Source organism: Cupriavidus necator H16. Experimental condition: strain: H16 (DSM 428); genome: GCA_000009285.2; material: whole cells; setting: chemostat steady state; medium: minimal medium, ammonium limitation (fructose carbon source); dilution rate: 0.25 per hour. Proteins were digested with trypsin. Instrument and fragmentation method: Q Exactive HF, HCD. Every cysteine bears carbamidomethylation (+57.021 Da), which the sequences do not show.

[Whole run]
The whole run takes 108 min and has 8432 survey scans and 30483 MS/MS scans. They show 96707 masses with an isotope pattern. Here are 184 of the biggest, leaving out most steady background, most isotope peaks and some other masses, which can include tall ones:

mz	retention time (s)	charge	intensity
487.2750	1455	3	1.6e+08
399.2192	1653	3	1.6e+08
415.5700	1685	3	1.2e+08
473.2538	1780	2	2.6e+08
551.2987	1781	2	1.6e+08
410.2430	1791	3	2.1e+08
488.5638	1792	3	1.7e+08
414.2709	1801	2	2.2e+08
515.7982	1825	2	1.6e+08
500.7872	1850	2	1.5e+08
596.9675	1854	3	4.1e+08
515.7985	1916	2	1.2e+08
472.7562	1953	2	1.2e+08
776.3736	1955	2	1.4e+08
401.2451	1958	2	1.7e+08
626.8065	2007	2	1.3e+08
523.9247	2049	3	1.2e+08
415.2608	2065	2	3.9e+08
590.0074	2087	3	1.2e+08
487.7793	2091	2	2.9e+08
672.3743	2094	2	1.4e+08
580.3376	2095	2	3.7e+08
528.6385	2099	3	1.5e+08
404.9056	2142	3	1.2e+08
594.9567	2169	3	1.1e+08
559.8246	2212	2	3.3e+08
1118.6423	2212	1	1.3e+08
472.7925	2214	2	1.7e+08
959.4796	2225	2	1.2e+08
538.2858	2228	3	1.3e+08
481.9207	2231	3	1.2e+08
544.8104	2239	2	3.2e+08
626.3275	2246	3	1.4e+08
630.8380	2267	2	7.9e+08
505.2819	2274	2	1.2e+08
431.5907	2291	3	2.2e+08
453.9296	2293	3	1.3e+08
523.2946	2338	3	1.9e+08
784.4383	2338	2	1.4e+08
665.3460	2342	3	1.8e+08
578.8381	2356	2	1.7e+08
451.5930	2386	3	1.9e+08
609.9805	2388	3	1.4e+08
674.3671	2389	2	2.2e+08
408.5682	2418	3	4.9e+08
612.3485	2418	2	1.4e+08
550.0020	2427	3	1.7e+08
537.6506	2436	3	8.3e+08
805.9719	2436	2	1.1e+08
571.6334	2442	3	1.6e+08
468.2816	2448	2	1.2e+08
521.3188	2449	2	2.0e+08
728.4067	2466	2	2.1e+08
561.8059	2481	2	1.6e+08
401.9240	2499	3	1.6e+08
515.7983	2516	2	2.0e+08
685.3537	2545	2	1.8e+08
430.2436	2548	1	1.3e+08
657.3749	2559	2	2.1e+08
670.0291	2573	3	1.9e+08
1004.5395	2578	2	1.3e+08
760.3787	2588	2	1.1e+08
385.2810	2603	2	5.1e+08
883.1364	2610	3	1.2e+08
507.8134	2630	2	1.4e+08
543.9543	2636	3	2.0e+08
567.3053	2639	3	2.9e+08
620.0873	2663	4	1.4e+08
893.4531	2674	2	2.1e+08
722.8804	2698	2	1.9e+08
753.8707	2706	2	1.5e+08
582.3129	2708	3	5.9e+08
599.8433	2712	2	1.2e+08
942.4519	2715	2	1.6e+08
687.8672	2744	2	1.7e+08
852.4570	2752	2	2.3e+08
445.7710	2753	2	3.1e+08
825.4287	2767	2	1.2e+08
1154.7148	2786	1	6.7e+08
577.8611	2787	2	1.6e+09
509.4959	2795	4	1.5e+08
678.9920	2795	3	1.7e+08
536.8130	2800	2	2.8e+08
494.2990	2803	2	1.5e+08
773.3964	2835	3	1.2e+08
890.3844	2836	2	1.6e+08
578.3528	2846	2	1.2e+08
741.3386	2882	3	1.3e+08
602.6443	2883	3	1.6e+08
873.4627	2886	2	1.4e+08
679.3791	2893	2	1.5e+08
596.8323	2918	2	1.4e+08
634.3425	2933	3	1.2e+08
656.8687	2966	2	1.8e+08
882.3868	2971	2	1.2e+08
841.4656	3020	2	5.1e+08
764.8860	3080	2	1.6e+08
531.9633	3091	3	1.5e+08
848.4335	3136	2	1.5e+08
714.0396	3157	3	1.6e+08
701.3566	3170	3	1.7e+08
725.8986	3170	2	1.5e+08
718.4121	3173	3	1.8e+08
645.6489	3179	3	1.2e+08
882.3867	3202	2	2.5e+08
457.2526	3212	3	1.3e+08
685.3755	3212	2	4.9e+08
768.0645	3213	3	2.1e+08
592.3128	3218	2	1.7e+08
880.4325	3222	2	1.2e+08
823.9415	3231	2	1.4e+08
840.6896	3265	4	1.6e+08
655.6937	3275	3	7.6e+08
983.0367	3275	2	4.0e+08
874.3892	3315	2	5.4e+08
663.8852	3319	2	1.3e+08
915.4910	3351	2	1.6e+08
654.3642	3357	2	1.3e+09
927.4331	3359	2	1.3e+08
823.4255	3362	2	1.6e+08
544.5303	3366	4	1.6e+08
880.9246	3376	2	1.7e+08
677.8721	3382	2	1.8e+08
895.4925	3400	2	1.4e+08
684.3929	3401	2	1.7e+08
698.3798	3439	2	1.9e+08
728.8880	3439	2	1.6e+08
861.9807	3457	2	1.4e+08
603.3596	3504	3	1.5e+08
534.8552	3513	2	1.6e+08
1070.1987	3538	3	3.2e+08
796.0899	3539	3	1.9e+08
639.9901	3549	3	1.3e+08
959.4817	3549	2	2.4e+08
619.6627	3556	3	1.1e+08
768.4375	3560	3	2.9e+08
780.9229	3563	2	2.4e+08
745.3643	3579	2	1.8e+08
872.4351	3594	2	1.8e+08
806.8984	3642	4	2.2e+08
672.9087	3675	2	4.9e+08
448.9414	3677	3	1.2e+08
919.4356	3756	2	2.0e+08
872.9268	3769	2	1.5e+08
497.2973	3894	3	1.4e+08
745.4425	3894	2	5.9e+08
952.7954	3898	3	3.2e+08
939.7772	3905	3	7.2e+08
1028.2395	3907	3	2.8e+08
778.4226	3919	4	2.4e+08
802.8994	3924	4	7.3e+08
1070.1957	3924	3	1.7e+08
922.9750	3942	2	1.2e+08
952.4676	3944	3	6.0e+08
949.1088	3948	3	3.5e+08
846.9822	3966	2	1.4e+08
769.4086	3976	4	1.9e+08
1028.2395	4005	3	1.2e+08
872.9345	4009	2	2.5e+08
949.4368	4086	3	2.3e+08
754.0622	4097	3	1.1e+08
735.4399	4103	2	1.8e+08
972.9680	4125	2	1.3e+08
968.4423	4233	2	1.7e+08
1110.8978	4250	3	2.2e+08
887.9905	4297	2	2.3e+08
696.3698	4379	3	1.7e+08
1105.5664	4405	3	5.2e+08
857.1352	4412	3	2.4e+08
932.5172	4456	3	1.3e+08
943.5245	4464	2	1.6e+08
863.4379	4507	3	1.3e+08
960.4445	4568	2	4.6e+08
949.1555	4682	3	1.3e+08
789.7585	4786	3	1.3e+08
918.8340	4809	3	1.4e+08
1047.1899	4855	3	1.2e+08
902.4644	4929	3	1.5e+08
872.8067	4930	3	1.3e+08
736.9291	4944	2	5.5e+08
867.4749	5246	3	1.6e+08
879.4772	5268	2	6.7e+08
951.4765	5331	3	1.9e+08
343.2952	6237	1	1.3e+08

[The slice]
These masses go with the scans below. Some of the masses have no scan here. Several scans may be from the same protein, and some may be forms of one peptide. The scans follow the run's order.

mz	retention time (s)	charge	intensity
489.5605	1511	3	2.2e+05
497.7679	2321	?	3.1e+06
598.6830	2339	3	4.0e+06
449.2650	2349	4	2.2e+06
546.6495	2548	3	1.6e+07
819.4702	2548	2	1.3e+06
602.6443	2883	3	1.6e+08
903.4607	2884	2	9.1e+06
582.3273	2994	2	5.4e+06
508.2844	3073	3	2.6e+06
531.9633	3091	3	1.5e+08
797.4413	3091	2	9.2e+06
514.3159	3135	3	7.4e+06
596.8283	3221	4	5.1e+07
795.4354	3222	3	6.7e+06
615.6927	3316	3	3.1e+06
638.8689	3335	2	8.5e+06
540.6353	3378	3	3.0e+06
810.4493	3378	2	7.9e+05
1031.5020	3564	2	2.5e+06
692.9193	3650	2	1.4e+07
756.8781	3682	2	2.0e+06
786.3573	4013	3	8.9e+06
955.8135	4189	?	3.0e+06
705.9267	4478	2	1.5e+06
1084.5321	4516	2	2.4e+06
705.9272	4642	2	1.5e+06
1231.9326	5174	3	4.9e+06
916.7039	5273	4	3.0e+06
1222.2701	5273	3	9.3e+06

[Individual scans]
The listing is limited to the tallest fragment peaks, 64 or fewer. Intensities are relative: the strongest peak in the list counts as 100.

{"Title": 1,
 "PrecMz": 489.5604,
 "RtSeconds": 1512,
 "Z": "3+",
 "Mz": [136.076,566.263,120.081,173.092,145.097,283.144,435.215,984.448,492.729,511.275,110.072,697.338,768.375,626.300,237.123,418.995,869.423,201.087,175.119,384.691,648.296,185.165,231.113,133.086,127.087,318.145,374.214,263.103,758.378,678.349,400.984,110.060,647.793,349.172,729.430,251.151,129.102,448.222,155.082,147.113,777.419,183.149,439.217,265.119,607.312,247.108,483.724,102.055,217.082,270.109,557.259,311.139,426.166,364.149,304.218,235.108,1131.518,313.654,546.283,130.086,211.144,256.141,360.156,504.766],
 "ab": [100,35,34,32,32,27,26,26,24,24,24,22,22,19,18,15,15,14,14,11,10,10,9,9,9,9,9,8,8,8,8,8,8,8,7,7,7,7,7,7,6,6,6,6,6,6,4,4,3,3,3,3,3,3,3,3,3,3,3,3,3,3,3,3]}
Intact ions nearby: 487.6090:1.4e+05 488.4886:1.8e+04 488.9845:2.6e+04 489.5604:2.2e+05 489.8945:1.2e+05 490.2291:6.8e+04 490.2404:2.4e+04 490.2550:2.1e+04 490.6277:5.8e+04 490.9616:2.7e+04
Candidate: ATYFDTAADHAQR (very high, 99%)
Annotation: immonium H = 110.072, immonium F = 120.081, immonium Y = 136.076, a2 = 145.097, b2-H2O = 155.082, b2 = 173.092, y1 = 175.119, DT internal = 217.082, FD-CO internal = 235.108, TY-CO internal = 237.123, TY-H2O internal = 247.108, y4^2 = 256.141, FD internal = 263.103, TY internal = 265.119, YF-CO internal = 283.144, YF internal = 311.139, y5^2 = 313.654, b3-H2O = 318.145, y6^2 = 349.172, FDT internal = 364.149, y3 = 374.214, y7^2 = 384.691, YFD internal = 426.166, y8^2 = 435.215, y9-H2O^2 = 483.724, y9^2 = 492.729, y4 = 511.275, y10-H2O^2 = 557.259, y10^2 = 566.263, y5 = 626.300, y11^2 = 647.793, y11^2 M+1 = 648.296, y6 = 697.338, y7 = 768.375, y8 = 869.423, y9 = 984.448, y10 = 1131.518

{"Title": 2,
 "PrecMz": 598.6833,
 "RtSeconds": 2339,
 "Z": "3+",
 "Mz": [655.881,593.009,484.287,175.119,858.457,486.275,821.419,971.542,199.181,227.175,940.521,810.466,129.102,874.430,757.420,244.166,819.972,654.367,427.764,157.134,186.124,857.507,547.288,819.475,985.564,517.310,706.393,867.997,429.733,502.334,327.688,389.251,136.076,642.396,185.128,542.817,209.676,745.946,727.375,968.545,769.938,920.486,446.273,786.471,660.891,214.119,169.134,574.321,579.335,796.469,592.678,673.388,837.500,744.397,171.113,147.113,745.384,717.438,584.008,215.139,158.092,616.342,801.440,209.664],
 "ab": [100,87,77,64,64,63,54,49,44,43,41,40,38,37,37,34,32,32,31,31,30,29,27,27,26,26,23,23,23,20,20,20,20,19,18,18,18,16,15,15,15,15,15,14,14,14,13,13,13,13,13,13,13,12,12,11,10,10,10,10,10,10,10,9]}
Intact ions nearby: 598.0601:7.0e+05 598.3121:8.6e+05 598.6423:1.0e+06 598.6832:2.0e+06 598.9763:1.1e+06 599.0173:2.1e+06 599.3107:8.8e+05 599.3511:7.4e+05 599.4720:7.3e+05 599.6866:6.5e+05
Candidate: RVLDTLRPVQAALGER (very high, 99%)
Annotation: y1-NH3 = 158.092, y1 = 175.119, b7^2 = 427.764, b4 = 484.287, b9-NH3^2 = 517.310, precursor-H2O^3 = 592.678, precursor-NH3^3 = 593.009, y6 = 616.342, y12^2 = 655.881, b12^2 = 660.891, b13^2 = 717.438, y7-NH3 = 727.375, y7 = 744.397, b14^2 = 745.946, y14^2 = 769.938, b15^2 = 810.466, y15^2 = 819.475, y15^2 M+1 = 819.972, b7-NH3 = 837.500, y9 = 940.521
Another precursor seems to contribute: FKGDVPTEVDGM(+15.99)LTLR (3+), giving y3 = 389.251, y4 = 502.334, b5 = 547.288, y6 = 706.393, b7 = 745.384, y7 = 821.419, b8 = 874.430, y8 = 920.486

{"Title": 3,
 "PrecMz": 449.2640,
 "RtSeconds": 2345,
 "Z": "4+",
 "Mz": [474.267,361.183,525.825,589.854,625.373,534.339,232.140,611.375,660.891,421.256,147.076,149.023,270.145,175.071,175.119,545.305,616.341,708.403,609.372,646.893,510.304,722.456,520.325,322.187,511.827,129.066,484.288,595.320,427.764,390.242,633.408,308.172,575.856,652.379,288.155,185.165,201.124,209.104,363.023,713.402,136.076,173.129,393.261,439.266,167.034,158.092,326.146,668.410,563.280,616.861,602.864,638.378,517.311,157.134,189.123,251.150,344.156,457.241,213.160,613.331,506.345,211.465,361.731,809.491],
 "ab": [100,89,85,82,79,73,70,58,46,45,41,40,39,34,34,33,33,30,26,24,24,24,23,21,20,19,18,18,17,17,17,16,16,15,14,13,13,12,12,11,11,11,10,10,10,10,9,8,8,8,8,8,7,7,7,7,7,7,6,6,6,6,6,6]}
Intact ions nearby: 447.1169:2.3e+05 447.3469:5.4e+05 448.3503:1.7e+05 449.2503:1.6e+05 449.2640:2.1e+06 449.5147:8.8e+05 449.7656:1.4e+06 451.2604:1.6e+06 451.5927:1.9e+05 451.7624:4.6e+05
The same neutral mass as scan 2, in a different charge state and at about the same time. Shared peaks include scan 2's b4, b7^2, b12^2, y1 and y6.
Candidate: RVLDTLRPVQAALGER (very high, 99%)
Annotation: y1-NH3 = 158.092, y1 = 175.119, VL-CO internal = 185.165, VL internal = 213.160, y3-NH3 = 344.156, y3 = 361.183, b7^2 = 427.764, y4-NH3 = 457.241, y4 = 474.267, b4 = 484.288, b9-NH3^2 = 517.311, b9^2 = 525.825, y5 = 545.305, b10^2 = 589.854, y6 = 616.341, b11-NH3^2 = 616.861, b11^2 = 625.373, b12-NH3^2 = 652.379, b12^2 = 660.891

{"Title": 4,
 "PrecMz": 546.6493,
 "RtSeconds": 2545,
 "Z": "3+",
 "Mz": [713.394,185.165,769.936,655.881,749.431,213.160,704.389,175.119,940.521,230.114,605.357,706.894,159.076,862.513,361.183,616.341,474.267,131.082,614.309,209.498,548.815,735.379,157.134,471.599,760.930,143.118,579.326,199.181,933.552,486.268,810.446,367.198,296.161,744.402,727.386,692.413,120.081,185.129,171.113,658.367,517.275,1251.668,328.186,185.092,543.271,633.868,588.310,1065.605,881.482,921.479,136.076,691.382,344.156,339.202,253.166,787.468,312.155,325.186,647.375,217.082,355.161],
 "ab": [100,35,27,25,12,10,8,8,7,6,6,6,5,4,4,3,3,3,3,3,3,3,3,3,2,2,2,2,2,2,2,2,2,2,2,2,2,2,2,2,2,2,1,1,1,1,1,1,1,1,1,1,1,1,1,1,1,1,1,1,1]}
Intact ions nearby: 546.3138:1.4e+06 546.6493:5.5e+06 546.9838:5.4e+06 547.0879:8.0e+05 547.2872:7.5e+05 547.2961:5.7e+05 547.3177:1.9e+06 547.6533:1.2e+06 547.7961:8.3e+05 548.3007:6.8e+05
Compared with scan 3, this peptide measures about 156.10 Da lighter. The peaks in common include scan 3's y1, y3, y4 and y6. Shifted by that mass: scan 3's b4 to 328.186 (b3 here).
Candidate: VLDTLRPVQAALGER (very high, 99%)
Annotation: LG-CO internal = 143.118, AL-CO internal = 157.134, LG internal = 171.113, y1 = 175.119, AL internal = 185.129, a2 = 185.165, b2 = 213.160, DT internal = 217.082, PVQ internal = 325.186, b3 = 328.186, y3-NH3 = 344.156, y3 = 361.183, y4 = 474.267, DTLR internal = 486.268, y10^2 = 548.815, y11^2 = 605.357, y6 = 616.341, y12^2 = 655.881, y13-H2O^2 = 704.389, y13^2 = 713.394, y7 = 744.402, y14-H2O^2 = 760.930, y14^2 = 769.936, y9 = 940.521

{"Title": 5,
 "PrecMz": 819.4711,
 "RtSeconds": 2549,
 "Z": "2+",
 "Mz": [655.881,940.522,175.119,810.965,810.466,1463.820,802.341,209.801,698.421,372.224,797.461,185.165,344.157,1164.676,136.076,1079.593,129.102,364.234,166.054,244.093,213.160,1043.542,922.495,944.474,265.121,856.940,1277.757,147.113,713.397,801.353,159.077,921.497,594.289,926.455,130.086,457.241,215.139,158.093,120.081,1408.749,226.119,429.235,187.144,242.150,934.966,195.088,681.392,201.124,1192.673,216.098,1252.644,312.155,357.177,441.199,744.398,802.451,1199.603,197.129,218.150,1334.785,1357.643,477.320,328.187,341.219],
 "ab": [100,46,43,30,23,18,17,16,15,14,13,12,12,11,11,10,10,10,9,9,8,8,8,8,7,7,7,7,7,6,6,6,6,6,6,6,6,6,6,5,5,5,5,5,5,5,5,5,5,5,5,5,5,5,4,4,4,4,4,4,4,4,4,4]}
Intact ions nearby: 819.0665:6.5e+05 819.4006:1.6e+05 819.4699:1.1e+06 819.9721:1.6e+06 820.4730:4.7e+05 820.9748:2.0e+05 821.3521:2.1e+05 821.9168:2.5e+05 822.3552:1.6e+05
The same neutral mass as scan 4, at another charge and at about the same time. Recurring here: scan 4's b2, b3, y1, y7, y9, y12^2 and y13^2.
Candidate: VLDTLRPVQAALGER (very high, 99%)
Annotation: y1-NH3 = 158.093, y1 = 175.119, a2 = 185.165, TL-CO internal = 187.144, PV internal = 197.129, b2 = 213.160, TL internal = 215.139, ALG internal = 242.150, b3 = 328.187, y3-NH3 = 344.157, b4 = 429.235, y4-NH3 = 457.241, y12^2 = 655.881, b6-NH3 = 681.392, b6 = 698.421, y13^2 = 713.397, y7 = 744.398, precursor-H2O^2 = 810.466, precursor-NH3^2 = 810.965, y9 = 940.522, y10-NH3 = 1079.593, b11 = 1164.676, y11-NH3 = 1192.673, b12 = 1277.757, b13 = 1334.785, y13-NH3 = 1408.749, b14 = 1463.820

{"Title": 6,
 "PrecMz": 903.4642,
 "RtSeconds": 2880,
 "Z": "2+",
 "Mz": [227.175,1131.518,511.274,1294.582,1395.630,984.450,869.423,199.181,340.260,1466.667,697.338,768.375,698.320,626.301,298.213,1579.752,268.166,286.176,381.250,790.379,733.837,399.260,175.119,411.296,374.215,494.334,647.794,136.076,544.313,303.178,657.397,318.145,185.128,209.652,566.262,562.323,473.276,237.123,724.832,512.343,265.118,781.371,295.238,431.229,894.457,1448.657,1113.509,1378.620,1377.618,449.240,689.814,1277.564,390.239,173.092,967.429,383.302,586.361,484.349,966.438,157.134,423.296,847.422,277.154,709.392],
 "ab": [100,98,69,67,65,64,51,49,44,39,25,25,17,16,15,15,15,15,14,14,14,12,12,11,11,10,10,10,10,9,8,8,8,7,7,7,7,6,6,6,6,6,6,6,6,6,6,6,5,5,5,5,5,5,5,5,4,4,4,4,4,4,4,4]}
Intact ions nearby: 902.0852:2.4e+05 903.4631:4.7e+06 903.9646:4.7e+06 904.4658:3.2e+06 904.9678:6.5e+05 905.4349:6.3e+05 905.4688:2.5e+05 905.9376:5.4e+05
Against scan 1, the neutral mass is about 339.25 Da heavier. Shared peaks include scan 1's y5, y6, y7, y8, y9, y10, y10^2 and y11^2. Moved by the same mass: scan 1's b2 to 512.343 (b5 here).
Candidate: LLLATYFDTAADHAQR (very high, 99%)
Annotation: immonium Y = 136.076, LA-CO internal = 157.134, AT internal = 173.092, y1 = 175.119, LA internal = 185.128, a2 = 199.181, b2 = 227.175, TY-CO internal = 237.123, TY internal = 265.118, LAT-H2O internal = 268.166, LAT internal = 286.176, LLA internal = 298.213, y2 = 303.178, b3 = 340.260, y3 = 374.215, a4 = 383.302, LLAT internal = 399.260, b4 = 411.296, LATY internal = 449.240, a5 = 484.349, b5-H2O = 494.334, y4 = 511.274, b5 = 512.343, y10^2 = 566.262, y5 = 626.301, y11^2 = 647.794, b6-H2O = 657.397, y6 = 697.338, y12^2 = 698.320, y13-H2O^2 = 724.832, y13^2 = 733.837, y7 = 768.375, y14-H2O^2 = 781.371, y14^2 = 790.379, y8 = 869.423, precursor-H2O^2 = 894.457, y9-H2O = 966.438, y9-NH3 = 967.429, y9 = 984.450, y10-H2O = 1113.509, y10 = 1131.518, y11-NH3 = 1277.564, y11 = 1294.582, y12-H2O = 1377.618, y12-H2O M+1 = 1378.620, y12 = 1395.630, y13-H2O = 1448.657, y13 = 1466.667, y14 = 1579.752

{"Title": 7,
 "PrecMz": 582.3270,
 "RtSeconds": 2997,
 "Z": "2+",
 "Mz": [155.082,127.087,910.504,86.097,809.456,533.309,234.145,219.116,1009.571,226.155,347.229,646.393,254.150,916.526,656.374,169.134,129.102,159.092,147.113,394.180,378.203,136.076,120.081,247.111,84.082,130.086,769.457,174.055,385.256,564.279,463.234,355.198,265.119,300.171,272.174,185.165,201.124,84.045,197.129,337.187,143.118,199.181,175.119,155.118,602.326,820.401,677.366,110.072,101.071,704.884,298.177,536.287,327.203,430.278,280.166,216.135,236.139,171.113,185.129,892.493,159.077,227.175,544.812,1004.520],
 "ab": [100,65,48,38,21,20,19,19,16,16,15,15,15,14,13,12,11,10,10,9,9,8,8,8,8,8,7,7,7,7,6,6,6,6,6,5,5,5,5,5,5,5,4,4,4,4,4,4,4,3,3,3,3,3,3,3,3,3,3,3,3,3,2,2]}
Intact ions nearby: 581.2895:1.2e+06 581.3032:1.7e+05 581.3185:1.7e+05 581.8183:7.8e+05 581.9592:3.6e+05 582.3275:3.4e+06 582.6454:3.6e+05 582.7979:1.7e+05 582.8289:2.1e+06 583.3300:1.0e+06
Candidate: GPVTYLWLSK (very high, 99%)
Annotation: immonium K-NH3 = 84.082, immonium L/I = 86.097, a2 = 127.087, y1-H2O = 129.102, y1-NH3 = 130.086, immonium Y = 136.076, y1 = 147.113, b2 = 155.082, immonium W = 159.092, PV-CO internal = 169.134, PV internal = 197.129, VT internal = 201.124, y2-H2O = 216.135, a3 = 226.155, y2 = 234.145, b3-H2O = 236.139, b3 = 254.150, TY internal = 265.119, LW-CO internal = 272.174, PVT-H2O internal = 280.166, PVT internal = 298.177, LW internal = 300.171, a4 = 327.203, b4-H2O = 337.187, y3 = 347.229, b4 = 355.198, TYL internal = 378.203, YLW internal = 463.234, y4 = 533.309, y9-H2O^2 = 544.812, TYLW internal = 564.279, y5 = 646.393, y6 = 809.456, y7-H2O = 892.493, y7 = 910.504, y8 = 1009.571

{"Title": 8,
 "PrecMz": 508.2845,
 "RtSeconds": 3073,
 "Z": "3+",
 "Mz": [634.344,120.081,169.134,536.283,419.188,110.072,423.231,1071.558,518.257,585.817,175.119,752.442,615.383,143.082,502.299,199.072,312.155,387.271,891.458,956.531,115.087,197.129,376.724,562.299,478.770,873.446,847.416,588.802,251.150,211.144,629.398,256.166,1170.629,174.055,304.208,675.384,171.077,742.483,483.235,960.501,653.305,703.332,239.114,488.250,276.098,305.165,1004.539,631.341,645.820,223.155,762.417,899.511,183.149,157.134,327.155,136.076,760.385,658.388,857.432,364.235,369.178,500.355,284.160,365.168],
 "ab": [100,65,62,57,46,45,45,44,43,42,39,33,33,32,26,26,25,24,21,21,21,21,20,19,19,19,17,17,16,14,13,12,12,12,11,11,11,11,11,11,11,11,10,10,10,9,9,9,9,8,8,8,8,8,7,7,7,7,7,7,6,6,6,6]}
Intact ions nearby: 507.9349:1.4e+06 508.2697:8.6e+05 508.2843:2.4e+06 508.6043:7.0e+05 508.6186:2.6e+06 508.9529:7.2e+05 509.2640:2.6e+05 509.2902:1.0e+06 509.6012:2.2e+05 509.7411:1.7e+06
Candidate: AALPVDGFHIDLVR (very high, 99%)
Annotation: immonium H = 110.072, a2 = 115.087, immonium F = 120.081, b2 = 143.082, PV-CO internal = 169.134, y1 = 175.119, LP-CO internal = 183.149, PV internal = 197.129, LP internal = 211.144, HI-CO internal = 223.155, HI internal = 251.150, b3 = 256.166, PVD internal = 312.155, PVDG internal = 369.178, y6^2 = 376.724, y3 = 387.271, y11^3 = 423.231, y8^2 = 478.770, y4 = 502.299, y9^2 = 536.283, y10^2 = 585.817, y5 = 615.383, y11^2 = 634.344, PVDGFH internal = 653.305, y6 = 752.442, y7 = 899.511, y8 = 956.531, y9 = 1071.558, y10 = 1170.629

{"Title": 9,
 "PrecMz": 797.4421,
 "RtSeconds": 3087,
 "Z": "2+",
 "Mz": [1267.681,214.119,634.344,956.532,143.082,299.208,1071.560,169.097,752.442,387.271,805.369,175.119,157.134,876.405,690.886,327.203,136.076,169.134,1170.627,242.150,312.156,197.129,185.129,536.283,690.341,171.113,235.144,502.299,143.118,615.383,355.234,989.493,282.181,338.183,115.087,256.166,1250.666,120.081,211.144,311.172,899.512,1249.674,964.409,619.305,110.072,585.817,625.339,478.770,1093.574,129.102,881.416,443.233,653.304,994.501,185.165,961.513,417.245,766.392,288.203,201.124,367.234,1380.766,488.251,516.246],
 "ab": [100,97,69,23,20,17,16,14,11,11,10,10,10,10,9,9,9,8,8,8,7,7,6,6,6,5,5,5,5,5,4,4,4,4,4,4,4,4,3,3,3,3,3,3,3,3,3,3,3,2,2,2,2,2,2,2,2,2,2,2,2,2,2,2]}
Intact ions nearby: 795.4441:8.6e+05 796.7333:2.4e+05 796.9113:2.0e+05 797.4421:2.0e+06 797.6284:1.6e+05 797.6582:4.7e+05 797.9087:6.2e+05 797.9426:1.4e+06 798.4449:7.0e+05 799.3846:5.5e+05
Relative to scan 8, this peptide measures about 71.04 Da heavier. Recurring here: that scan's y7, y8, y8^2, y9, y9^2, y10, y10^2 and y11^2. Shifted by that mass: scan 8's b3 to 327.203 (b4 here).
Candidate: AAALPVDGFHIDLVR (very high, 99%)
Annotation: immonium H = 110.072, a2 = 115.087, immonium F = 120.081, b2 = 143.082, AL-CO internal = 157.134, PV-CO internal = 169.134, y1 = 175.119, AL internal = 185.129, PV internal = 197.129, LP internal = 211.144, b3 = 214.119, AAL internal = 256.166, ALP internal = 282.181, a4 = 299.208, PVD internal = 312.156, b4 = 327.203, y3 = 387.271, y8^2 = 478.770, y4 = 502.299, PVDGF internal = 516.246, y9^2 = 536.283, y10^2 = 585.817, y5 = 615.383, y11-H2O^2 = 625.339, y11^2 = 634.344, PVDGFH internal = 653.304, y12^2 = 690.886, y6 = 752.442, y7 = 899.512, y8 = 956.532, y9 = 1071.560, y10 = 1170.627, y11-H2O = 1249.674, y11 = 1267.681, y12 = 1380.766

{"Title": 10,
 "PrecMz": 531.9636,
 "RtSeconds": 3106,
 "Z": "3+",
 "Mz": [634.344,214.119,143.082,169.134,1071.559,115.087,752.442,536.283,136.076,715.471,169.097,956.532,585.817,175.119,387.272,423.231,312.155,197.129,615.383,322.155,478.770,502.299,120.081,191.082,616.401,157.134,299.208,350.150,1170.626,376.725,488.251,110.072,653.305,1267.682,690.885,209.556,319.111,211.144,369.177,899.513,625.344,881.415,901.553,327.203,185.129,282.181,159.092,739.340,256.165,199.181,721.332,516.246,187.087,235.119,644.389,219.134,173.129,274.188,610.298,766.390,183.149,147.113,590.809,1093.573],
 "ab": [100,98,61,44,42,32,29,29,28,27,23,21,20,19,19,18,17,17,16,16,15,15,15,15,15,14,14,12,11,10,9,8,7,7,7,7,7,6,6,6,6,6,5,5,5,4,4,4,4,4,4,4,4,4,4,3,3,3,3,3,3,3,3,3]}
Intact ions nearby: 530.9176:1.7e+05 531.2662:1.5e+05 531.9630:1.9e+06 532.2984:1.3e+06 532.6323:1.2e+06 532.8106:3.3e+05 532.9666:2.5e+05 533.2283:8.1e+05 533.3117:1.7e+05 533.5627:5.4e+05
Same neutral mass as scan 9, in a different charge state and at about the same time. Recurring here: that scan's y8^2, y9, y9^2, y10, y10^2, y11, y11^2 and y12^2.
Candidate: AAALPVDGFHIDLVR (very high, 99%)
Annotation: immonium H = 110.072, a2 = 115.087, immonium F = 120.081, b2 = 143.082, AL-CO internal = 157.134, PV-CO internal = 169.134, y1 = 175.119, LP-CO internal = 183.149, AL internal = 185.129, PV internal = 197.129, LP internal = 211.144, b3 = 214.119, AAL internal = 256.165, y2 = 274.188, ALP internal = 282.181, a4 = 299.208, PVD internal = 312.155, b4 = 327.203, PVDG internal = 369.177, y6^2 = 376.725, y3 = 387.272, y8^2 = 478.770, y4 = 502.299, PVDGF internal = 516.246, y9^2 = 536.283, y10^2 = 585.817, y5 = 615.383, y11-H2O^2 = 625.344, y11^2 = 634.344, PVDGFH internal = 653.305, y12^2 = 690.885, y6 = 752.442, y7 = 899.513, y8 = 956.532, y9 = 1071.559, y10 = 1170.626, y11 = 1267.682

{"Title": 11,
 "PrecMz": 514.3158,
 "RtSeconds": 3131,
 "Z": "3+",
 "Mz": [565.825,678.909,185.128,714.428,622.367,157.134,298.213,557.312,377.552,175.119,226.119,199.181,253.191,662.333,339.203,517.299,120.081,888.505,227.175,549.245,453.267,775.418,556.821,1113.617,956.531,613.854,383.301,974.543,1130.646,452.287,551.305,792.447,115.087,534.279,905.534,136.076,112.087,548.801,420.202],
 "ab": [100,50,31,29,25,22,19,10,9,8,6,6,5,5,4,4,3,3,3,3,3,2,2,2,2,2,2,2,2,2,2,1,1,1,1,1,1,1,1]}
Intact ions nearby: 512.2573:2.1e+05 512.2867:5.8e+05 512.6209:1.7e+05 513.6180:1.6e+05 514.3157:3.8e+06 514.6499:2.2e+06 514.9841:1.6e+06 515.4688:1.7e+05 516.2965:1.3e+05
Candidate: LALLPQLLQGYRR (very high, 99%)
Annotation: immonium R-NH3 = 112.087, immonium Y = 136.076, a2 = 157.134, y1 = 175.119, b2 = 185.128, LL-CO internal = 199.181, PQ internal = 226.119, LL internal = 227.175, b3 = 298.213, LPQ internal = 339.203, LLPQ internal = 452.287, y7^2 = 453.267, y8^2 = 517.299, y4-NH3 = 534.279, y4 = 551.305, y9-NH3^2 = 557.312, y9^2 = 565.825, y10-NH3^2 = 613.854, y10^2 = 622.367, y5-NH3 = 662.333, y11^2 = 678.909, y12^2 = 714.428, y6-NH3 = 775.418, y6 = 792.447, y7-NH3 = 888.505, y7 = 905.534, y9-NH3 = 1113.617, y9 = 1130.646

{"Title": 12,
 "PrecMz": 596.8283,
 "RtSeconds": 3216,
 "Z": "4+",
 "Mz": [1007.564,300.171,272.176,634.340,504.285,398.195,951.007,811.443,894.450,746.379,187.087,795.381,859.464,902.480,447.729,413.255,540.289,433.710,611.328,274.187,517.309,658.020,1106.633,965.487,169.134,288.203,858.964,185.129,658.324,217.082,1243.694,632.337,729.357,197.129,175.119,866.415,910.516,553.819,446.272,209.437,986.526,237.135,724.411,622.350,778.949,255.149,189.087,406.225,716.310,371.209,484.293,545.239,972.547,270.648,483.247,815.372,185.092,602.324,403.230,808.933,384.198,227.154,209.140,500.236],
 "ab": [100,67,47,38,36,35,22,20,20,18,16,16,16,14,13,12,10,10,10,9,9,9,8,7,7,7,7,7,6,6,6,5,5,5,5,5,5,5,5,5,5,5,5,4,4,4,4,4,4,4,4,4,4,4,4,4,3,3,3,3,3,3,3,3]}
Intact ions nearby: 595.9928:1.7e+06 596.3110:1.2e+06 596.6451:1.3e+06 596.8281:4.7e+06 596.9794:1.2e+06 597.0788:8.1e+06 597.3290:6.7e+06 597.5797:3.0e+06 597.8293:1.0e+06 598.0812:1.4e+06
Candidate: LWLAPSCSLLHVPVSLAHEVR (very high, 99%)
Annotation: VP-CO internal = 169.134, y1 = 175.119, PS internal = 185.092, LA internal = 185.129, VP internal = 197.129, HV-CO internal = 209.140, HV internal = 237.135, y4^2 = 270.648, a2 = 272.176, y2 = 274.187, b2 = 300.171, WLA internal = 371.209, y3 = 403.230, y7^2 = 406.225, b3 = 413.255, b4 = 484.293, y9^2 = 504.285, y4 = 540.289, PSCSL internal = 545.239, y10^2 = 553.819, y5 = 611.328, y11^2 = 622.350, y17^3 = 634.340, y18^3 = 658.020, PSCSLL internal = 658.324, y6 = 724.411, y14^2 = 778.949, y7 = 811.443, y15^2 = 858.964, y16^2 = 902.480, y8 = 910.516, y17^2 = 951.007, y18^2 = 986.526, y9 = 1007.564, y10 = 1106.633, y11 = 1243.694

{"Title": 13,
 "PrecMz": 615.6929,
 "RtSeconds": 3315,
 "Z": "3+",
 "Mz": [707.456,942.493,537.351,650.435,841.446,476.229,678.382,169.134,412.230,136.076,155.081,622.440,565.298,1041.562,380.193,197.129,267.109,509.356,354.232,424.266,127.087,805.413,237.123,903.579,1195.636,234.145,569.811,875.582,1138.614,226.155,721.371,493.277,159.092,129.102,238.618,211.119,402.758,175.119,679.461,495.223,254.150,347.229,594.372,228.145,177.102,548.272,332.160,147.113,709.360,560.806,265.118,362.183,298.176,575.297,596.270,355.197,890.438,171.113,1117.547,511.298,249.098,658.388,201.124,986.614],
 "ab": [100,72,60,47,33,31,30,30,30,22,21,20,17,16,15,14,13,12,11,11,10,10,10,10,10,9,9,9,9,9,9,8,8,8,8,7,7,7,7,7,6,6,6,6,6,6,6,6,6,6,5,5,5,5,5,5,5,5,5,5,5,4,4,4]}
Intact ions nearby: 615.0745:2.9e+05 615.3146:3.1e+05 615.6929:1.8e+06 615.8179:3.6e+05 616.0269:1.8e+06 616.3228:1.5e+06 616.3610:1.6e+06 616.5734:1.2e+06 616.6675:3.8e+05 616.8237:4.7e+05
Against scan 7, this peptide measures about 681.42 Da heavier. The peaks in common include scan 7's y1, y2 and y3.
Candidate: ARPVLIGPVTYLW(+31.99)LSK (high, 90%)
Annotation: GP-CO internal = 127.087, y1-H2O = 129.102, immonium Y = 136.076, y1 = 147.113, GP internal = 155.081, immonium W = 159.092, PV-CO internal = 169.134, IG internal = 171.113, PV internal = 197.129, VT internal = 201.124, b2-NH3 = 211.119, b2 = 228.145, y2 = 234.145, TY-CO internal = 237.123, GPV internal = 254.150, TY internal = 265.118, PVT internal = 298.176, LW(+31.99) internal = 332.160, y3 = 347.229, b7^2 = 354.232, GPVT internal = 355.197, b8^2 = 402.758, b4 = 424.266, YLW(+31.99) internal = 495.223, a5 = 509.356, b5 = 537.351, y4-NH3 = 548.272, y9-H2O^2 = 560.806, y4 = 565.298, y9^2 = 569.811, TYLW(+31.99) internal = 596.270, a6 = 622.440, b6 = 650.435, y5 = 678.382, a7 = 679.461, b7 = 707.456, y6 = 841.446, a9 = 875.582, b9 = 903.579, y7 = 942.493, b10-H2O = 986.614, y8 = 1041.562, y9 = 1138.614, y10 = 1195.636

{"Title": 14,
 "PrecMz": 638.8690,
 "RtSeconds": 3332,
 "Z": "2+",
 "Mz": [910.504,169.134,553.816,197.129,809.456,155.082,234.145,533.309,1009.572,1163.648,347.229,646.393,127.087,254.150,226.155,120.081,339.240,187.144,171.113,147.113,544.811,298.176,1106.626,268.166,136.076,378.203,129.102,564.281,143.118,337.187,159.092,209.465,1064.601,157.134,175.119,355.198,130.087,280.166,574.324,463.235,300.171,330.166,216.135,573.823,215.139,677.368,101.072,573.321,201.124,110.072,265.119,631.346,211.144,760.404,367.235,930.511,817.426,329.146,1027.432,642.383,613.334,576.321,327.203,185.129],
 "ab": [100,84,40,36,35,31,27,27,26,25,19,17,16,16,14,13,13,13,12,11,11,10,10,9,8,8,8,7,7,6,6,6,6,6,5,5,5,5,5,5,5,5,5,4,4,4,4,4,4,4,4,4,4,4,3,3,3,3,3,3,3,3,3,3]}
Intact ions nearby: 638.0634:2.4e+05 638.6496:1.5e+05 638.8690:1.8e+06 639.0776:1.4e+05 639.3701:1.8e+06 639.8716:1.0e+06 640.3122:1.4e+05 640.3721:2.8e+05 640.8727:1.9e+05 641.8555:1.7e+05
Relative to scan 7, the neutral mass is about 113.08 Da heavier. Recurring here: scan 7's y1, y2, y3, y4, y5, y6, y7 and y8. Shifted by that mass: scan 7's b2 to 268.166 (b3 here), b3 to 367.235 (b4 here).
Candidate: IGPVTYLWLSK (very high, 99%)
Annotation: GP-CO internal = 127.087, y1-H2O = 129.102, y1-NH3 = 130.087, immonium Y = 136.076, a2 = 143.118, y1 = 147.113, GP internal = 155.082, immonium W = 159.092, PV-CO internal = 169.134, b2 = 171.113, PV internal = 197.129, VT internal = 201.124, y2-H2O = 216.135, y2 = 234.145, GPV internal = 254.150, TY internal = 265.119, b3 = 268.166, PVT-H2O internal = 280.166, PVT internal = 298.176, LW internal = 300.171, a4 = 339.240, y3 = 347.229, GPVT internal = 355.198, b4 = 367.235, TYL internal = 378.203, YLW internal = 463.235, y4 = 533.309, y9-H2O^2 = 544.811, y9^2 = 553.816, TYLW internal = 564.281, y10-H2O^2 = 573.321, y10-H2O^2 M+1 = 573.823, PVTYL internal = 574.324, YLWL internal = 576.321, b6-H2O = 613.334, b6 = 631.346, y5 = 646.393, PVTYLW internal = 760.404, y6 = 809.456, y7 = 910.504, b8 = 930.511, y8 = 1009.572, y9 = 1106.626, y10 = 1163.648

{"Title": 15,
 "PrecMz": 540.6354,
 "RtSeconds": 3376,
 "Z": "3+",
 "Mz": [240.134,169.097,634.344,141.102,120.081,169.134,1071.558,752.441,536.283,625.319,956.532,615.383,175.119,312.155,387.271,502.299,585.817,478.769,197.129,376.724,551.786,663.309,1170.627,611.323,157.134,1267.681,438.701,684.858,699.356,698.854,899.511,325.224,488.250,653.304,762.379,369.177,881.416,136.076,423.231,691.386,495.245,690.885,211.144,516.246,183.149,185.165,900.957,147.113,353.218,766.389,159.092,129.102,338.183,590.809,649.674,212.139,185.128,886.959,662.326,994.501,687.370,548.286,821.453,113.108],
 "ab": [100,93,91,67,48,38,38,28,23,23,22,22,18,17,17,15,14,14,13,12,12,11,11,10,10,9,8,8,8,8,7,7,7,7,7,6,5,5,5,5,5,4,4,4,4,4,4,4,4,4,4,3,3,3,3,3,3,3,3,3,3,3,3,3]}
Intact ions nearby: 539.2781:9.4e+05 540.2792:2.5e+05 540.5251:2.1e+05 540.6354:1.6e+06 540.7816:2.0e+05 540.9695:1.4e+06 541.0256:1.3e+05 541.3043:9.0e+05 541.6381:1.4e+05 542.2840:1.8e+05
Relative to scan 9, this peptide measures about 26.01 Da heavier. Shared peaks include scan 9's y8^2, y9, y9^2, y10, y10^2, y11, y11^2 and y12^2. Moved by the same mass: scan 9's b2 to 169.097, b3 to 240.134, b4 to 353.218.
Candidate: (+26.02)-AAALPVDGFHIDLVR (high, 85%)
Annotation: immonium F = 120.081, a2 = 141.102, AL-CO internal = 157.134, b2 = 169.097, PV-CO internal = 169.134, y1 = 175.119, LP-CO internal = 183.149, AL internal = 185.128, PV internal = 197.129, LP internal = 211.144, a3 = 212.139, b3 = 240.134, PVD internal = 312.155, a4 = 325.224, b4 = 353.218, PVDG internal = 369.177, y6^2 = 376.724, y3 = 387.271, y8^2 = 478.769, y4 = 502.299, PVDGF internal = 516.246, y9^2 = 536.283, y10^2 = 585.817, y5 = 615.383, y11^2 = 634.344, PVDGFH internal = 653.304, y12^2 = 690.885, y12^2 M+1 = 691.386, y6 = 752.441, y7 = 899.511, y8 = 956.532, y9 = 1071.558, y10 = 1170.627, y11 = 1267.681

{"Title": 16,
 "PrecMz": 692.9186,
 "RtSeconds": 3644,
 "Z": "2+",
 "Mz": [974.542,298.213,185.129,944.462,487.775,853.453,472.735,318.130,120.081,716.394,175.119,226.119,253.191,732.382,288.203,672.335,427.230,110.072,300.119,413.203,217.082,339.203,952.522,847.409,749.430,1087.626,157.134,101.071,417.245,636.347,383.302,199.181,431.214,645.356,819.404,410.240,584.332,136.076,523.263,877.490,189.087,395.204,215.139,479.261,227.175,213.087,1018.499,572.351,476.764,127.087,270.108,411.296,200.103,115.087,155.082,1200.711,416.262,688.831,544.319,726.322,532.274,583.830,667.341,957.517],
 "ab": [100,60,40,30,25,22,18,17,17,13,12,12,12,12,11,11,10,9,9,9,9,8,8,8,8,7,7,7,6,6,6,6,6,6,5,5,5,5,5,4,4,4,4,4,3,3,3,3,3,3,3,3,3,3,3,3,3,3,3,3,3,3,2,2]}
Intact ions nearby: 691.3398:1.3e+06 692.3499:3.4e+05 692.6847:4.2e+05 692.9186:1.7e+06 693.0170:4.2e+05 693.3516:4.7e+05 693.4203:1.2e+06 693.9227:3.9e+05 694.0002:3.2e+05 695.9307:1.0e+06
Against scan 11, the neutral mass is about 156.10 Da lighter. Shared peaks include scan 11's b2, b3 and y1. Moved by the same mass, divided by the ion's charge: scan 11's y4 to 395.204 (y3 here), y6 to 636.347 (y5 here), y7 to 749.430 (y6 here), y9 to 974.542 (y8 here), y9^2 to 487.775 (y8^2 here).
Candidate: LALLPQLLQGYR (very high, 99%)
Annotation: immonium Q = 101.071, immonium Y = 136.076, a2 = 157.134, y1 = 175.119, b2 = 185.129, LL-CO internal = 199.181, PQ internal = 226.119, LL internal = 227.175, b3 = 298.213, LPQ internal = 339.203, a4 = 383.302, y3 = 395.204, b4 = 411.296, y8-NH3^2 = 479.261, y8^2 = 487.775, y4 = 523.263, y9^2 = 544.319, y5 = 636.347, y6 = 749.430, y7 = 877.490, y8-NH3 = 957.517, y8 = 974.542, y9 = 1087.626, y10 = 1200.711

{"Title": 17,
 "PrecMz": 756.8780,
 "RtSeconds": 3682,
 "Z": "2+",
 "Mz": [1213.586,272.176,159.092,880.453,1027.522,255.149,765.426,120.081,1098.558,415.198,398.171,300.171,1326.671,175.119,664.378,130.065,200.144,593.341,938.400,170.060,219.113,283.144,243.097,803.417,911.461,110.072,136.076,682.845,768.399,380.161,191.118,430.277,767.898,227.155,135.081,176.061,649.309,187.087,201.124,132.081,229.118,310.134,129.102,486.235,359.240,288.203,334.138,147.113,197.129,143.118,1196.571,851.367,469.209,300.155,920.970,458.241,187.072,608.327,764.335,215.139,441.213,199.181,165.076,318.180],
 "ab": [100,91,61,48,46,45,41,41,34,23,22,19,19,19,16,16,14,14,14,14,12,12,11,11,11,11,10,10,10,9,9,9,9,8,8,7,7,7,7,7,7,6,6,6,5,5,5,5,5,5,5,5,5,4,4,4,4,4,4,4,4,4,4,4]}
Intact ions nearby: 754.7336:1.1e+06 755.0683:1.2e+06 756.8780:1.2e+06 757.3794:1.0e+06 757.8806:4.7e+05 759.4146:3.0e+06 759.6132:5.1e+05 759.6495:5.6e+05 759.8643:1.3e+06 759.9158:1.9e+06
Candidate: WLDAFDTAYAALR (very high, 99%)
Annotation: immonium F = 120.081, immonium Y = 136.076, immonium W = 159.092, y1 = 175.119, DA internal = 187.072, AF-CO internal = 191.118, LD-CO internal = 201.124, AF internal = 219.113, LD internal = 229.118, a2 = 272.176, y2 = 288.203, LDA internal = 300.155, b2 = 300.171, DAF internal = 334.138, y3 = 359.240, b3 = 415.198, y4 = 430.277, a4 = 458.241, b4 = 486.235, y5 = 593.341, y6 = 664.378, y7 = 765.426, y8 = 880.453, y9 = 1027.522, y10 = 1098.558, y11 = 1213.586, y12 = 1326.671

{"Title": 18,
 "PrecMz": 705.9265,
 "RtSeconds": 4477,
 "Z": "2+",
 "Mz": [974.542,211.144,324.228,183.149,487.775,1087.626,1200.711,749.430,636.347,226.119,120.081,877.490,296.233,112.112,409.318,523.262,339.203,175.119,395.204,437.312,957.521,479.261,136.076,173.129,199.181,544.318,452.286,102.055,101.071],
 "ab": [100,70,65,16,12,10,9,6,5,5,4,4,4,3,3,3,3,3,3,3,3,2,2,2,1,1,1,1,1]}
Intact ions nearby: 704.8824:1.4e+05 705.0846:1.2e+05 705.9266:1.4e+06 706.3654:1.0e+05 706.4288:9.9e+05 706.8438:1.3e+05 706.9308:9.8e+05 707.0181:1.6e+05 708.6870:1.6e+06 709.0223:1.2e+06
Relative to scan 16, the neutral mass is about 26.02 Da heavier. The peaks in common include that scan's y5, y6, y7, y8, y8^2, y9, y9^2 and y10. Moved by the same mass: scan 16's b2 to 211.144, b3 to 324.228, b4 to 437.312.
Candidate: (+26.02)-LALLPQLLQGYR (high, 85%)
Annotation: immonium Q = 101.071, a1 = 112.112, immonium Y = 136.076, y1 = 175.119, a2 = 183.149, b2 = 211.144, PQ internal = 226.119, a3 = 296.233, b3 = 324.228, LPQ internal = 339.203, y3 = 395.204, a4 = 409.318, b4 = 437.312, LLPQ internal = 452.286, y8-NH3^2 = 479.261, y8^2 = 487.775, y4 = 523.262, y9^2 = 544.318, y5 = 636.347, y6 = 749.430, y7 = 877.490, y8-NH3 = 957.521, y8 = 974.542, y9 = 1087.626, y10 = 1200.711

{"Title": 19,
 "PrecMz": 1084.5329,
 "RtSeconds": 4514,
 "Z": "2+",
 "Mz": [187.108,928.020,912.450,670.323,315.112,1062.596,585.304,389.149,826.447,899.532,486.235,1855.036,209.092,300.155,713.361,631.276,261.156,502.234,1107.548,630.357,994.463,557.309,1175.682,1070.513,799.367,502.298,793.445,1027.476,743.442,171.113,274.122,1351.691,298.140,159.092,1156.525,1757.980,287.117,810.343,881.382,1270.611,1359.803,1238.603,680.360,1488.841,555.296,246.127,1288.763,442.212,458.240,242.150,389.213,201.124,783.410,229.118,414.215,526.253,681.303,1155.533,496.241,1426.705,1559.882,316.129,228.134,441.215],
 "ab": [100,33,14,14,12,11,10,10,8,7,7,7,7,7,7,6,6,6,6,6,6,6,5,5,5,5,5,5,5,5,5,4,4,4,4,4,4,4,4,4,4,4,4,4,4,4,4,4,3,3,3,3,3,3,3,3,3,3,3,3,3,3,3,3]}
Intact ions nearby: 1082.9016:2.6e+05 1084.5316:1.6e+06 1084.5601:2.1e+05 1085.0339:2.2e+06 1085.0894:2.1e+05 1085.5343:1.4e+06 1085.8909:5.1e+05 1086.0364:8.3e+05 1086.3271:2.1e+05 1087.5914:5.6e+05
Candidate: GIEWVQIDEPALCLDLEPA (very high, 99%)
Annotation: immonium W = 159.092, b2 = 171.113, y2 = 187.108, ID-CO internal = 201.124, VQ internal = 228.134, ID internal = 229.118, QI internal = 242.150, LC-CO internal = 246.127, LC internal = 274.122, y3-H2O = 298.140, b3 = 300.155, EW internal = 316.129, CLD internal = 389.149, WVQ internal = 414.215, PALC internal = 442.212, a4 = 458.240, b4 = 486.235, LCLD internal = 502.234, y5-H2O = 526.253, PALCL internal = 555.296, a5 = 557.309, b5 = 585.304, PALCLD internal = 670.323, b6 = 713.361, y7-H2O = 799.367, b7 = 826.447, y8-H2O = 912.450, b9 = 1070.513, b11 = 1238.603, b12 = 1351.691

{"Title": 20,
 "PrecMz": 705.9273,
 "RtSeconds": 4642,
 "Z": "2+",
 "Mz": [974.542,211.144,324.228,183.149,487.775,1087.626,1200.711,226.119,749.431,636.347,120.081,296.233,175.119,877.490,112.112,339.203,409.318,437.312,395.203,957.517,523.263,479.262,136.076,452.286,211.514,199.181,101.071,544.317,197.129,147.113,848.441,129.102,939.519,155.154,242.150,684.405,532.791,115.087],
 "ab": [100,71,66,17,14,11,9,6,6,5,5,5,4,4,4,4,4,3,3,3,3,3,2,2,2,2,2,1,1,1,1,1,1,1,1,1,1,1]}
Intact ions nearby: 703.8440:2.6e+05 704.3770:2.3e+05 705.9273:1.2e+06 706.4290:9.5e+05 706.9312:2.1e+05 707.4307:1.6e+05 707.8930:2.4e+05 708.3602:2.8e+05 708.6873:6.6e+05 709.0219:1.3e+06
Same precursor as scan 18, but 3 min later. Shared peaks include scan 18's y5, y6, y7, y8, y8^2, y9, y9^2 and y10.
Candidate: (+26.02)-LALLPQLLQGYR (high, 85%)
Annotation: immonium Q = 101.071, a1 = 112.112, immonium Y = 136.076, y1 = 175.119, a2 = 183.149, b2 = 211.144, PQ internal = 226.119, QL internal = 242.150, a3 = 296.233, b3 = 324.228, LPQ internal = 339.203, y3 = 395.203, a4 = 409.318, b4 = 437.312, LLPQ internal = 452.286, y8-NH3^2 = 479.262, y8^2 = 487.775, y4 = 523.263, y9^2 = 544.317, y5 = 636.347, y6 = 749.431, y7 = 877.490, y8-NH3 = 957.517, y8 = 974.542, y9 = 1087.626, y10 = 1200.711

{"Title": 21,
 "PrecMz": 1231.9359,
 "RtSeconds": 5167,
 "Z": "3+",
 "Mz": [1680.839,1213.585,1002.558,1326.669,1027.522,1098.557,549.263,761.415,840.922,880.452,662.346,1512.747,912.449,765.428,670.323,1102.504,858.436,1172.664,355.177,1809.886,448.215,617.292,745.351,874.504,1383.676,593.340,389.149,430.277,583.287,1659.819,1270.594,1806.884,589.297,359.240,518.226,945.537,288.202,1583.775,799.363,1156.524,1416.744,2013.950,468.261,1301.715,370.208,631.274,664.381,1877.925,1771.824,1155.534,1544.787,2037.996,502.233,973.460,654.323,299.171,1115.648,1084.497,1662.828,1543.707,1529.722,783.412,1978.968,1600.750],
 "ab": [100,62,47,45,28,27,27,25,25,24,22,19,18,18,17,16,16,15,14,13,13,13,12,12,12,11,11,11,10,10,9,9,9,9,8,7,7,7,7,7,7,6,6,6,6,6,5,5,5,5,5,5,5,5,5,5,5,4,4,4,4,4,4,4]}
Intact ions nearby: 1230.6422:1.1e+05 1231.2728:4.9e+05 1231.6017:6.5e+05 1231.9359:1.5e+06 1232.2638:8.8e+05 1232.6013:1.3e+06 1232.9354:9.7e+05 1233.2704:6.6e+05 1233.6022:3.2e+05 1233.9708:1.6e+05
Against scan 17, this peptide measures about 2181.04 Da heavier. Recurring here: scan 17's y5, y6, y7, y8, y9, y10, y11 and y12.
Candidate: GIEW(+31.99)VQIDEPALCLDLEPAWLDAFDTAYAALR (high, 85%)
Annotation: y2 = 288.202, PAW internal = 355.177, y3 = 359.240, CLD internal = 389.149, y4 = 430.277, PAWL internal = 468.261, LCLD internal = 502.233, b4 = 518.226, PAWLD internal = 583.287, a5 = 589.297, y5 = 593.340, b5 = 617.292, PAWLDA internal = 654.323, y6 = 664.381, PALCLD internal = 670.323, b6 = 745.351, y7 = 765.428, y15^2 = 840.922, b7 = 858.436, y8 = 880.452, b8 = 973.460, y9 = 1027.522, b9-H2O = 1084.497, y10 = 1098.557, b9 = 1102.504, y11 = 1213.585, b11 = 1270.594, y12 = 1326.669, b12 = 1383.676, y13 = 1512.747, b13 = 1543.707, y14 = 1583.775, y15-H2O = 1662.828, y15 = 1680.839, b15 = 1771.824, y16 = 1809.886, b17 = 2013.950, y18 = 2037.996

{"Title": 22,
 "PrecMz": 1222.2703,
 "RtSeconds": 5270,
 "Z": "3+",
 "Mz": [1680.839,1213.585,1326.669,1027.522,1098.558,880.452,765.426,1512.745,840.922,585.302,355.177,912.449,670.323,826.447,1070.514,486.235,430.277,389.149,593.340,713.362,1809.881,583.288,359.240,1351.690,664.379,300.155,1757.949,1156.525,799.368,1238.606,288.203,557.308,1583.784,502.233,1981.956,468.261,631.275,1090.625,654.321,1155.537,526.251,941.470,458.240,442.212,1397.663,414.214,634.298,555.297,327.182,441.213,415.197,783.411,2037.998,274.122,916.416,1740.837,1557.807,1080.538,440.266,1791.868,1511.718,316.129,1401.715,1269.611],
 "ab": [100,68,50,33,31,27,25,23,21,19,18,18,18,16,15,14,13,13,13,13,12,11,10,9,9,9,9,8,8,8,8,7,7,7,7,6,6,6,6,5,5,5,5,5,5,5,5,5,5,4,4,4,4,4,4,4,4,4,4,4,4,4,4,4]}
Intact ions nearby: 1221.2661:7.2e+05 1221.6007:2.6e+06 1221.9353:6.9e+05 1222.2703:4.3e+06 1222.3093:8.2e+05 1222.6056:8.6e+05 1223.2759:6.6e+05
Candidate: GIEWVQIDEPALCLDLEPAWLDAFDTAYAALR with an M+3 precursor (very high, 99%)
Annotation: LC internal = 274.122, y2 = 288.203, b3 = 300.155, EW internal = 316.129, PAW internal = 355.177, y3 = 359.240, CLD internal = 389.149, WVQ internal = 414.214, EWV internal = 415.197, y4 = 430.277, PALC internal = 442.212, a4 = 458.240, PAWL internal = 468.261, b4 = 486.235, LCLD internal = 502.233, PALCL internal = 555.297, a5 = 557.308, PAWLD internal = 583.288, b5 = 585.302, y5 = 593.340, PAWLDA internal = 654.321, y6 = 664.379, PALCLD internal = 670.323, b6 = 713.362, y7 = 765.426, b7 = 826.447, y15^2 = 840.922, y8 = 880.452, b8 = 941.470, y9 = 1027.522, b9 = 1070.514, y10-H2O = 1080.538, y10 = 1098.558, y11 = 1213.585, b11 = 1238.606, y12 = 1326.669, b12 = 1351.690, b13 = 1511.718, y13 = 1512.745, y14 = 1583.784, y15 = 1680.839, y16-H2O = 1791.868, y16 = 1809.881, b17 = 1981.956, y18 = 2037.998

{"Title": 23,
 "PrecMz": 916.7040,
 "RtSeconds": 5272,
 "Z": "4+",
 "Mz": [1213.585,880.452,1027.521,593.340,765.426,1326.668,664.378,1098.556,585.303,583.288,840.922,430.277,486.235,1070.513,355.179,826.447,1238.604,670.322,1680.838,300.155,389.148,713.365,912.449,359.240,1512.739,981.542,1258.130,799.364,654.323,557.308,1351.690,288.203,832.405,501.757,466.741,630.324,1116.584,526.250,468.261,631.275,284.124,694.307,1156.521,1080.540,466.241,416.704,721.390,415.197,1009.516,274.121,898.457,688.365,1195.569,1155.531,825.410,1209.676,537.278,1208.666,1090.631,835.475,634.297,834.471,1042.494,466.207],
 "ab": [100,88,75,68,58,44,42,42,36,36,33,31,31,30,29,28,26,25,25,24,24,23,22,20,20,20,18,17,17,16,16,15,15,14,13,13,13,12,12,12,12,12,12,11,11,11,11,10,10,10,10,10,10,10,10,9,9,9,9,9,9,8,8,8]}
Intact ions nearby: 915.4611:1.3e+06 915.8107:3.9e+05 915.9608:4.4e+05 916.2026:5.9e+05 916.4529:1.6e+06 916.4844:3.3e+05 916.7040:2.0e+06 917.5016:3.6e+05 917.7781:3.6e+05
Candidate: GIEWVQIDEPALCLDLEPAWLDAFDTAYAALR with an M+2 precursor (very high, 99%)
Annotation: LC internal = 274.121, y2 = 288.203, b3 = 300.155, PAW internal = 355.179, y3 = 359.240, CLD internal = 389.148, EWV internal = 415.197, y4 = 430.277, PAWL internal = 468.261, b4 = 486.235, a5 = 557.308, PAWLD internal = 583.288, b5 = 585.303, y5 = 593.340, PAWLDA internal = 654.323, y6 = 664.378, PALCLD internal = 670.322, b6 = 713.365, y7 = 765.426, b7 = 826.447, y15-NH3^2 = 832.405, y15^2 = 840.922, y8 = 880.452, y9-H2O = 1009.516, y9 = 1027.521, b9 = 1070.513, y10-H2O = 1080.540, y10 = 1098.556, y11-H2O = 1195.569, y11 = 1213.585, b11 = 1238.604, y12 = 1326.668, b12 = 1351.690, y13 = 1512.739, y15 = 1680.838

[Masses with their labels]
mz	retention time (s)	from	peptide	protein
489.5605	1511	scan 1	ATYFDTAADHAQR	metE
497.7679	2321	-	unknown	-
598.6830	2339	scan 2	RVLDTLRPVQAALGER	metE
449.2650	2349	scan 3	RVLDTLRPVQAALGER	metE
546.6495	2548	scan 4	VLDTLRPVQAALGER	metE
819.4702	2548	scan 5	VLDTLRPVQAALGER	metE
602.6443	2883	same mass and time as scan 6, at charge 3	LLLATYFDTAADHAQR	metE
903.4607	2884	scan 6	LLLATYFDTAADHAQR	metE
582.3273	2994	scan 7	GPVTYLWLSK	metE
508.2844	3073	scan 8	AALPVDGFHIDLVR	metE
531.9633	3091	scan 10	AAALPVDGFHIDLVR	metE
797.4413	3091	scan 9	AAALPVDGFHIDLVR	metE
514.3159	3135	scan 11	LALLPQLLQGYRR	metE
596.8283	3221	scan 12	LWLAPSCSLLHVPVSLAHEVR	metE
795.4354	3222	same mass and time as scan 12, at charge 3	LWLAPSCSLLHVPVSLAHEVR	metE
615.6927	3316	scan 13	ARPVLIGPVTYLW(+31.99)LSK	metE
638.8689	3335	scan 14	IGPVTYLWLSK	metE
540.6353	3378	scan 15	(+26.02)-AAALPVDGFHIDLVR	metE
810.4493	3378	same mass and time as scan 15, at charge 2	(+26.02)-AAALPVDGFHIDLVR	metE
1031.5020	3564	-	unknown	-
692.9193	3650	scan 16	LALLPQLLQGYR	metE
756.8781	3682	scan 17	WLDAFDTAYAALR	metE
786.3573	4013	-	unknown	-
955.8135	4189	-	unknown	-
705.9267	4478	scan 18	(+26.02)-LALLPQLLQGYR	metE
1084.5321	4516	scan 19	GIEWVQIDEPALCLDLEPA	metE
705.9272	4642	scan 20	(+26.02)-LALLPQLLQGYR	metE
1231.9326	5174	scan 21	GIEW(+31.99)VQIDEPALCLDLEPAWLDAFDTAYAALR	metE
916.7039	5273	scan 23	GIEWVQIDEPALCLDLEPAWLDAFDTAYAALR with an M+2 precursor	metE
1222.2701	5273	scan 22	GIEWVQIDEPALCLDLEPAWLDAFDTAYAALR with an M+3 precursor	metE

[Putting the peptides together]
- Scans 1, 2, 3, 4, 5, 6, 7, 8, 9, 10, 11, 12, 13, 14, 15, 16, 17, 18, 19, 20, 21, 22 and 23: 15 peptides of 5-methyltetrahydropteroyltriglutamate--homocysteine methyltransferase (metE, Q0K0V6). These scans cover residues 152-167, 176-188, 197-228, 234-264 and 299-335 of its 792 residues.